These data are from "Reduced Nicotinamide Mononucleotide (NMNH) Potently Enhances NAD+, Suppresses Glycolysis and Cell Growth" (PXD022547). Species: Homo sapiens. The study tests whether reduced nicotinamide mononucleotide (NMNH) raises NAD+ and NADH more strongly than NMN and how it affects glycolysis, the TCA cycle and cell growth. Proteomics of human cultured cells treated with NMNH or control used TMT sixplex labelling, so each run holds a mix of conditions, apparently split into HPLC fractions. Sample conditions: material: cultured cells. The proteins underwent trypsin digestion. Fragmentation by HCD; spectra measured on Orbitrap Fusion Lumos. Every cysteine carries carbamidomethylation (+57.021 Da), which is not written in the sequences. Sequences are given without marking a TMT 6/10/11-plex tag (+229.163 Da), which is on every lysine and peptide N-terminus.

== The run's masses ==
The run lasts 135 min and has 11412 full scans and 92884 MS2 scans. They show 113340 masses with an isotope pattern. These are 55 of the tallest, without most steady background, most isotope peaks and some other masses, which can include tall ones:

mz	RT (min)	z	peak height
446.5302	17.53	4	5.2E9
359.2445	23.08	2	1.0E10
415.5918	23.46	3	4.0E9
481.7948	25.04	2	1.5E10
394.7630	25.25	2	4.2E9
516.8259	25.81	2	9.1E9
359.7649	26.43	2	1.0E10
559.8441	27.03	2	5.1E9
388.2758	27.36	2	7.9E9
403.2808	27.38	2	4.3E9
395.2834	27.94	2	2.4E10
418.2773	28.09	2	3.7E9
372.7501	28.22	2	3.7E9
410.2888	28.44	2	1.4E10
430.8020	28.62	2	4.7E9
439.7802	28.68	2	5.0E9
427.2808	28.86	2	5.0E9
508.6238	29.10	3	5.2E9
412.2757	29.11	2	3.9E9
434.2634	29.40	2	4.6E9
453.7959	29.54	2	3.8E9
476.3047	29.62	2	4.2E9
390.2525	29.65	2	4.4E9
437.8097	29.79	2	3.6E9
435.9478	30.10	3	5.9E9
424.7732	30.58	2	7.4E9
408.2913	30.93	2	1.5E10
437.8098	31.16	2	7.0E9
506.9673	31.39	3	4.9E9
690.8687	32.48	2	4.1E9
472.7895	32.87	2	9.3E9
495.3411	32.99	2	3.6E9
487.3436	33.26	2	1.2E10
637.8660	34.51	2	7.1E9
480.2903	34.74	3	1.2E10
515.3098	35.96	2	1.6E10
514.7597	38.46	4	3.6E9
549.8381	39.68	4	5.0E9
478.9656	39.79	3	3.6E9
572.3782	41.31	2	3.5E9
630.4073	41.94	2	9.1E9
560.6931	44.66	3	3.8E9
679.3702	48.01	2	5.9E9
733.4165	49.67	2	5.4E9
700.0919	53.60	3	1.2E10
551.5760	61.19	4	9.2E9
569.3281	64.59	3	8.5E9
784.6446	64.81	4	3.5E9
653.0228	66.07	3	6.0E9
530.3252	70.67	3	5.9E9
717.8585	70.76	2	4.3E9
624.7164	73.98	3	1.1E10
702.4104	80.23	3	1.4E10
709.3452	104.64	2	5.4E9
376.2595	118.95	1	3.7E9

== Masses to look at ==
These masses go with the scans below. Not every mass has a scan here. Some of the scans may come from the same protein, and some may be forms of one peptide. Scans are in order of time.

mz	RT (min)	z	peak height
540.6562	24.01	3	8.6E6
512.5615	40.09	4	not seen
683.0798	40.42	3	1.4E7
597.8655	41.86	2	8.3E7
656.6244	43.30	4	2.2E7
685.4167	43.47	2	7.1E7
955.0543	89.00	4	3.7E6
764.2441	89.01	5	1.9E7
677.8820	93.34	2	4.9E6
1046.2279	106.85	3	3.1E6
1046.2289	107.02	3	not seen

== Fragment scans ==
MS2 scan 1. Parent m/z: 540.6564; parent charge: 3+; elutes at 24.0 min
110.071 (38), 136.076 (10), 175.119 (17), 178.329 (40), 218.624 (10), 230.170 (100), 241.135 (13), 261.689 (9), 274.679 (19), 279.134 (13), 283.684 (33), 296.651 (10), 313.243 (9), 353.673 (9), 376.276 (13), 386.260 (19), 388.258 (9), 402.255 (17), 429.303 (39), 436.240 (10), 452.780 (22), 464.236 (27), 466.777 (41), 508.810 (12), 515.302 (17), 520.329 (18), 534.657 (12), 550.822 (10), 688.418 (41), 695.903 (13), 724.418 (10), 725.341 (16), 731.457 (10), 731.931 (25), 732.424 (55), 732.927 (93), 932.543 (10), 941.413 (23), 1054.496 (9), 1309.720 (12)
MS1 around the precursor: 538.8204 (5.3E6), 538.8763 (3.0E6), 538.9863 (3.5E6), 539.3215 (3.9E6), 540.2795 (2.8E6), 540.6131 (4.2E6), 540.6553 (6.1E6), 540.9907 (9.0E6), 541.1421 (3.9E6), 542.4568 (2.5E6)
Best match: SKEEPASGK [confident, 99%]
Source protein: Eukaryotic translation initiation factor 4E transporter (EIF4ENIF1, Q9NRA8)
Interpreted peaks: 230.170 is whole tag, 376.276 is y1, 402.255 is b3^2, 466.777 is b4^2, 515.302 is b5^2, 520.329 is y3, 534.657 is p-18^3, 550.822 is b6^2, 688.418 is y5, 932.543 is b4

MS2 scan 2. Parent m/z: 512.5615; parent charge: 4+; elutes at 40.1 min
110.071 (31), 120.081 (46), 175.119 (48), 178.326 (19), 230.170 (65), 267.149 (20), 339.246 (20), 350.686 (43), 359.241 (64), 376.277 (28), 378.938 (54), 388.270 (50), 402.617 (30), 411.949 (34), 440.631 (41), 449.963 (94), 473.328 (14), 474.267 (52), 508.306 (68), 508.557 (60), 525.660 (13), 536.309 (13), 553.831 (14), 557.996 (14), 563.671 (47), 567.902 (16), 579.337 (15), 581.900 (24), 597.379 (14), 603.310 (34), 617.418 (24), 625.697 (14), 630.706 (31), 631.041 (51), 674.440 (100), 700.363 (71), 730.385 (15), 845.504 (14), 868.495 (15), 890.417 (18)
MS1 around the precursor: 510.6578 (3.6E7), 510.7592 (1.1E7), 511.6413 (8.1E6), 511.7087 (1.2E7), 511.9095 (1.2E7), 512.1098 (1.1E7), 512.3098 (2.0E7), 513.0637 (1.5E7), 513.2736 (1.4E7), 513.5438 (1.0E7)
Best match: KKAFANPEDALR [confident, 99%]
Source protein: Prostaglandin E synthase (PTGES, O14684)
Interpreted peaks: 120.081 is imm F, 175.119 is y1, 230.170 is whole tag, 339.246 is b3^3, 350.686 is y6^2, 359.241 is y3, 388.270 is b4^3, 411.949 is b5^3, 449.963 is b6^3, 474.267 is y4, 508.306 is p-17^4, 508.557 is p-17^4+i, 563.671 is b9^3, 581.900 is b4^2, 603.310 is y5, 617.418 is b5^2, 674.440 is b6^2, 700.363 is y6

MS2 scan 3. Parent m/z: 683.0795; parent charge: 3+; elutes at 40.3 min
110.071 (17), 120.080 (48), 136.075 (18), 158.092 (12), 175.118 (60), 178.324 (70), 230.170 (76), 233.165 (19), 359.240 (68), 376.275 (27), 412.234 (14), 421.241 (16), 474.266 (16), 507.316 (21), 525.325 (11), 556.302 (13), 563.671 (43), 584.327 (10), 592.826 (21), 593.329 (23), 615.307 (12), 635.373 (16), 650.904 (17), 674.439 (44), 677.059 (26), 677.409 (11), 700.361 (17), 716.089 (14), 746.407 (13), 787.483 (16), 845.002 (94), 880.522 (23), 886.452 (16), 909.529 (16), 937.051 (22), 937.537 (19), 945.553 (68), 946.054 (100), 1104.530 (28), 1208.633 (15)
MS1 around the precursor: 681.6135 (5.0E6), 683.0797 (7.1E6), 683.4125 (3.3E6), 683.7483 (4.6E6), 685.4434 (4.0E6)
Same neutral mass as scan 2, in a different charge state and at about the same time. Shared peaks include that scan's b6^2, y1, y3, y4 and y6.
Best match: KKAFANPEDALR [fairly confident, 90%]
Source protein: Prostaglandin E synthase (PTGES, O14684)
Interpreted peaks: 120.080 is imm F, 158.092 is y1-17, 175.118 is y1, 230.170 is whole tag, 359.240 is y3, 474.266 is y4, 674.439 is b6^2, 677.409 is p-17^3, 700.361 is y6, 787.483 is b8^2, 845.002 is b9^2, 880.522 is b10^2, 937.051 is b11^2

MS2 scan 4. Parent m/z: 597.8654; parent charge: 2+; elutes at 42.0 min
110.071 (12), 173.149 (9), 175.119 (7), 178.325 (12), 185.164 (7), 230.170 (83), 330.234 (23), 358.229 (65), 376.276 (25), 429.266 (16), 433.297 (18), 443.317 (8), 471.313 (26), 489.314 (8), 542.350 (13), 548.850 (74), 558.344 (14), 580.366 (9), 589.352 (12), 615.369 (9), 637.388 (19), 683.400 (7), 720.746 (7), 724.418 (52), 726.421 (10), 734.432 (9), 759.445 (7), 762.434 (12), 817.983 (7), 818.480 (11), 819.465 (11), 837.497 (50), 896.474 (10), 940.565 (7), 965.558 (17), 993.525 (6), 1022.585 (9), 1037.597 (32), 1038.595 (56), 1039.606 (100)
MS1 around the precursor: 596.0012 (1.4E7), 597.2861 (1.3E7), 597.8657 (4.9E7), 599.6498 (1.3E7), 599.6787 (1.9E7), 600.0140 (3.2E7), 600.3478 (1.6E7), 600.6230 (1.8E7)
Best match: QISGFGK [confident, 99%]
Source protein: Membrane cofactor protein (CD46, P15529)
Interpreted peaks: 230.170 is whole tag, 330.234 is a1, 358.229 is b1, 376.276 is y1, 433.297 is y2, 443.317 is a2, 471.313 is b2, 558.344 is b3, 580.366 is y3, 589.352 is p-17^2, 615.369 is b4, 637.388 is y4, 724.418 is y5, 762.434 is b5, 837.497 is y6

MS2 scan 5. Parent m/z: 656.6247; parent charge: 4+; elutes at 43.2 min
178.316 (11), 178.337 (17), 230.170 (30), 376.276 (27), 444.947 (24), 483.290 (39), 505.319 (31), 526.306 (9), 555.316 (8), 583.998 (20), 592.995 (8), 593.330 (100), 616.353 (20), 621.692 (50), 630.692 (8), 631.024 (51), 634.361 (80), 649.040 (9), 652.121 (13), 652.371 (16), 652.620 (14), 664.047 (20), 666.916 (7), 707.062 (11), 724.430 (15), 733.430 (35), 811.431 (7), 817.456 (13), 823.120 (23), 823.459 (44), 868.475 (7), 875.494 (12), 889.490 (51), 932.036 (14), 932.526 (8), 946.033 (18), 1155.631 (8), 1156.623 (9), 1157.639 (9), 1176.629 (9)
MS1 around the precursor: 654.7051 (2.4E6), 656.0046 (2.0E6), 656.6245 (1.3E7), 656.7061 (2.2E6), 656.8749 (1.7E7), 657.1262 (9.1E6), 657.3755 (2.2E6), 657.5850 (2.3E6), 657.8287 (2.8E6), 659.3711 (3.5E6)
Best match: CLKKDDESNLVEEK [confident, 99%]
Source protein: Kinesin light chain 1 (KLC1, Q07866)
Interpreted peaks: 230.170 is whole tag, 376.276 is y1, 444.947 is b5^3, 483.290 is b6^3, 505.319 is y2, 526.306 is b7^3, 555.316 is b8^3, 593.330 is b9^3, 616.353 is y3-18, 631.024 is b10^3, 634.361 is y3, 652.121 is p-18^4, 652.371 is p-17^4, 652.620 is p-17^4+i, 664.047 is b11^3, 666.916 is b5^2, 707.062 is b12^3, 724.430 is b6^2, 733.430 is y4, 823.459 is b8-18^2, 889.490 is b9^2, 946.033 is b10^2, 1176.629 is y8

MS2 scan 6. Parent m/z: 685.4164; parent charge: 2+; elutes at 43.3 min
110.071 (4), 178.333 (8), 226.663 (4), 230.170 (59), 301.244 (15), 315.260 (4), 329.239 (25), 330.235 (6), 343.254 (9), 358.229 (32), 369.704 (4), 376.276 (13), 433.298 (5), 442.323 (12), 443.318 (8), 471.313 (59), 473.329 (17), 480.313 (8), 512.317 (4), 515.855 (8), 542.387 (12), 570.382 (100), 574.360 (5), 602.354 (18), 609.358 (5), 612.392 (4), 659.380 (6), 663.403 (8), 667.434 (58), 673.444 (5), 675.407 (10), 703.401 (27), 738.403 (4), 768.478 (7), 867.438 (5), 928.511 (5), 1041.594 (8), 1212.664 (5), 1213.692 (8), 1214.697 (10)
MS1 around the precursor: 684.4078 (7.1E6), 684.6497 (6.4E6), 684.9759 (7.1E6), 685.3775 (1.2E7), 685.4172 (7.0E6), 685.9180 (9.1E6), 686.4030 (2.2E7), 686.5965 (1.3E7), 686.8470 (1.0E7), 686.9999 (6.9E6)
Best match: VLCTPPPK [confident, 99%]
Source protein: Membrane cofactor protein (CD46, P15529)
Interpreted peaks: 230.170 is whole tag, 301.244 is a1, 329.239 is b1, 376.276 is y1, 442.323 is b2, 473.329 is y2, 570.382 is y3, 574.360 is a3, 602.354 is b3, 667.434 is y4, 675.407 is a4, 703.401 is b4, 768.478 is y5, 928.511 is y6, 1041.594 is y7

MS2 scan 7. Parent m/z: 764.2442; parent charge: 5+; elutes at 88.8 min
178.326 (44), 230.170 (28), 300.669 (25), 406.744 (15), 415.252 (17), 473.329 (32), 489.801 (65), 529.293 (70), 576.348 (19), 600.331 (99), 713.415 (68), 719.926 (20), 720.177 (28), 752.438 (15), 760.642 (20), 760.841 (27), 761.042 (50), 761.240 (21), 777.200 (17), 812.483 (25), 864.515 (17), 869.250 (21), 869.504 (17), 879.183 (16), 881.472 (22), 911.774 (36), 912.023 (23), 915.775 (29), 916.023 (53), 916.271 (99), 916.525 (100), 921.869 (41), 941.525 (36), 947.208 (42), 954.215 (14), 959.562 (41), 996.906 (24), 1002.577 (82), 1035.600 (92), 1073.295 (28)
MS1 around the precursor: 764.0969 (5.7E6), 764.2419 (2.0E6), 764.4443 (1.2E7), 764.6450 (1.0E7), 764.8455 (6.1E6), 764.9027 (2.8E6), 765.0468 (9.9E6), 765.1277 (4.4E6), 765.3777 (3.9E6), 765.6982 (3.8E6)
Best match: GQNALVELQTQRPIALELYKDFKELGR [fairly confident, 90%]
Source protein: HBS1-like protein (HBS1L, Q9Y450)
Interpreted peaks: 230.170 is whole tag, 415.252 is b2, 489.801 is y6^2, 529.293 is b3, 576.348 is y10^3, 600.331 is b4, 713.415 is b5, 760.642 is p-18^5, 760.841 is p-17^5, 761.042 is p-17^5+i, 761.240 is p-17^5+2i, 812.483 is b6, 879.183 is y18^3, 916.023 is b15-18^2, 916.525 is b15-18^2+i, 921.869 is y19^3, 941.525 is b7, 947.208 is b21^3, 959.562 is y20^3, 1002.577 is y21^3, 1035.600 is y22^3, 1073.295 is y23^3

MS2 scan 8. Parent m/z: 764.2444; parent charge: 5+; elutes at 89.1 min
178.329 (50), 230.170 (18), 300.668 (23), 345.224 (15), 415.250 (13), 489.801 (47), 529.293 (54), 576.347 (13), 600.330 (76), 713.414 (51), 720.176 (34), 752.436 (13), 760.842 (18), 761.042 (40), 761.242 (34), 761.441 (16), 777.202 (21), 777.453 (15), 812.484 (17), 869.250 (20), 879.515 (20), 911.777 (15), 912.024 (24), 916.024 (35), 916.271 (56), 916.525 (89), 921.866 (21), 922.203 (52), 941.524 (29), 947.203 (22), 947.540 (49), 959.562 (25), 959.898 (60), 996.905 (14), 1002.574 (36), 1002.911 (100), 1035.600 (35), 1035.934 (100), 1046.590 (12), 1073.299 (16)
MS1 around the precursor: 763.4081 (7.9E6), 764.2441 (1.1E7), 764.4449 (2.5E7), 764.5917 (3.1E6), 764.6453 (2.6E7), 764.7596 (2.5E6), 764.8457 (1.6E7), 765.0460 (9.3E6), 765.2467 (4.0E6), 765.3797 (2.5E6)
The same precursor as scan 7 and at about the same time. Shared peaks include that scan's b21^3, y6^2, y10^3, y19^3, y20^3, y21^3, y22^3 and y23^3.
Best match: GQNALVELQTQRPIALELYKDFKELGR [fairly confident, 90%]
Source protein: HBS1-like protein (HBS1L, Q9Y450)
Interpreted peaks: 230.170 is whole tag, 345.224 is y3, 415.250 is b2, 489.801 is y6^2, 529.293 is b3, 576.347 is y10^3, 600.330 is b4, 713.414 is b5, 760.842 is p-17^5, 761.042 is p-17^5+i, 761.242 is p-17^5+2i, 761.441 is p-17^5+3i, 812.484 is b6, 916.024 is b15-18^2, 921.866 is y19^3, 922.203 is y19^3+i, 941.524 is b7, 947.203 is b21^3, 947.540 is b21^3+i, 959.562 is y20^3, 959.898 is y20^3+i, 1002.574 is y21^3, 1002.911 is y21^3+i, 1035.600 is y22^3, 1035.934 is y22^3+i, 1073.299 is y23^3

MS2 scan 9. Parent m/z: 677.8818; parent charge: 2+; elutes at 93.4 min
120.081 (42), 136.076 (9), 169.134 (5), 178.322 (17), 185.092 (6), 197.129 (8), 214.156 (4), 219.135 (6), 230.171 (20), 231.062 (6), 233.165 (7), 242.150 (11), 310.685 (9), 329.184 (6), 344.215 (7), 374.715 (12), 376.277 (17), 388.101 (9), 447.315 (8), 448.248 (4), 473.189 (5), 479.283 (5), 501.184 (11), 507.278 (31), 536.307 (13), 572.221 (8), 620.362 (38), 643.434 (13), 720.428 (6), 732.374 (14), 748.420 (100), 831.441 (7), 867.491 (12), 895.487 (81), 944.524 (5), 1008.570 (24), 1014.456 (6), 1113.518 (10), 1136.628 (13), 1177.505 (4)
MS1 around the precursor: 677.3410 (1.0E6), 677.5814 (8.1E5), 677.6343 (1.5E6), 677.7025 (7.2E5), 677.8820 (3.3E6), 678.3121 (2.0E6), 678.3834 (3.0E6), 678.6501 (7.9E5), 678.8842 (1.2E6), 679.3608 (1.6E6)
Best match: NYIQFLQIS [confident, 99%]
Source protein: SH3 domain-containing protein 19 (SH3D19, Q5HYK7)
Interpreted peaks: 120.081 is imm F, 136.076 is imm Y, 214.156 is IQ-28 internal, 219.135 is y2, 230.171 is whole tag, 242.150 is IQ internal, 329.184 is y3-18, 344.215 is b1, 479.283 is a2, 507.278 is b2, 620.362 is b3, 720.428 is a4, 748.420 is b4, 867.491 is a5, 895.487 is b5, 1008.570 is b6, 1136.628 is b7

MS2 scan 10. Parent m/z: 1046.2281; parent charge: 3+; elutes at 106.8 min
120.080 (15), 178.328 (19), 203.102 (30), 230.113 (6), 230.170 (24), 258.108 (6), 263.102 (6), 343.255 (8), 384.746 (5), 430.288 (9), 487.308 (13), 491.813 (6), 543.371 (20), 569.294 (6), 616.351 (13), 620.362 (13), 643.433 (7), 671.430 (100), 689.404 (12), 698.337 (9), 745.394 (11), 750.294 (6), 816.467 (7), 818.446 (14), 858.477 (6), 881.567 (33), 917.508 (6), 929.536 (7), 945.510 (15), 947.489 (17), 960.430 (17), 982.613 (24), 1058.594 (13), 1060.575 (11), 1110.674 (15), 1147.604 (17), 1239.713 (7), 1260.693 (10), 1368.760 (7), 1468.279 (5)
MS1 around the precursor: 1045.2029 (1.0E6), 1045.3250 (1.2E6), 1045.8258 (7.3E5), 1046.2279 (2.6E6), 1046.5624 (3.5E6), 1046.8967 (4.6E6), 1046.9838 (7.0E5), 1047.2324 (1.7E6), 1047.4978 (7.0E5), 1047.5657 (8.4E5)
Best match: LSIQPLTQEEFDFVLSLEEKEPS [confident, 99%]
Source protein: Thymocyte nuclear protein 1 (THYN1, Q9P016)
Interpreted peaks: 120.080 is imm F, 203.102 is y2, 230.113 is TQ internal, 230.170 is whole tag, 258.108 is QE internal, 263.102 is FD internal, 343.255 is b1, 430.288 is b2, 487.308 is EK internal, 543.371 is b3, 569.294 is PLTQE internal, 616.351 is EEK internal, 643.433 is a4, 671.430 is b4, 689.404 is y4, 698.337 is PLTQEE internal, 745.394 is EEKE internal, 818.446 is y5, 881.567 is b6, 947.489 is y6, 982.613 is b7, 1060.575 is y7, 1110.674 is b8, 1147.604 is y8, 1239.713 is b9, 1260.693 is y9, 1368.760 is b10

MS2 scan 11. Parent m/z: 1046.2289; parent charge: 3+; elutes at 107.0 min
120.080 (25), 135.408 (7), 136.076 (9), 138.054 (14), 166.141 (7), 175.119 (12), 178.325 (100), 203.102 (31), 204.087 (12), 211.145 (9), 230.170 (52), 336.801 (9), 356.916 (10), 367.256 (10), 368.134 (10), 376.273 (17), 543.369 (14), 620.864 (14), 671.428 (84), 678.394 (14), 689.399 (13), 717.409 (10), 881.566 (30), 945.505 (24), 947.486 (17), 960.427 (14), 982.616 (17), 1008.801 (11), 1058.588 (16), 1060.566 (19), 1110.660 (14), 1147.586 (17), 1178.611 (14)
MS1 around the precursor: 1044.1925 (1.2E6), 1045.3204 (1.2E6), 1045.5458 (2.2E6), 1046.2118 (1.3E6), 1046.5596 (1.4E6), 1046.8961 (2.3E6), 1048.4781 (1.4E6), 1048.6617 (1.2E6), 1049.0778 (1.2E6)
The same precursor as scan 10 and at about the same time. The peaks in common include scan 10's b6, b7, b8, y2, y4, y6, y7 and y8.
Best match: LSIQPLTQEEFDFVLSLEEKEPS [fairly confident, 90%]
Source protein: Thymocyte nuclear protein 1 (THYN1, Q9P016)
Interpreted peaks: 120.080 is imm F, 203.102 is y2, 211.145 is PL internal, 230.170 is whole tag, 543.369 is b3, 671.428 is b4, 689.399 is y4, 881.566 is b6, 947.486 is y6, 982.616 is b7, 1060.566 is y7, 1110.660 is b8, 1147.586 is y8

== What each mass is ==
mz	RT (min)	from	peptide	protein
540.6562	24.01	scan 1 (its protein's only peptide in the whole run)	SKEEPASGK	EIF4ENIF1 (rests on one peptide)
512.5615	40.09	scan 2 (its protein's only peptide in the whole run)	KKAFANPEDALR	PTGES (rests on one peptide)
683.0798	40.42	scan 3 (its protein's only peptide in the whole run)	KKAFANPEDALR	PTGES (rests on one peptide)
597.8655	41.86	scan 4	QISGFGK	CD46
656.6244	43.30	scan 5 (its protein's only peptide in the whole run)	CLKKDDESNLVEEK	KLC1 (rests on one peptide)
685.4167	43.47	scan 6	VLCTPPPK	CD46
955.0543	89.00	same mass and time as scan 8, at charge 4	GQNALVELQTQRPIALELYKDFKELGR	HBS1L
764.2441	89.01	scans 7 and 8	GQNALVELQTQRPIALELYKDFKELGR	HBS1L
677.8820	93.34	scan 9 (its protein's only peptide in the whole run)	NYIQFLQIS	SH3D19 (rests on one peptide)
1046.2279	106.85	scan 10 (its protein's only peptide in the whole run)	LSIQPLTQEEFDFVLSLEEKEPS	THYN1 (rests on one peptide)
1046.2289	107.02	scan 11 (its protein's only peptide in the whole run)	LSIQPLTQEEFDFVLSLEEKEPS	THYN1 (rests on one peptide)

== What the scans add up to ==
- Scans 4 and 6: 2 peptides of Membrane cofactor protein (CD46, P15529). These scans cover residues 160-167 and 238-244 of its 392 residues.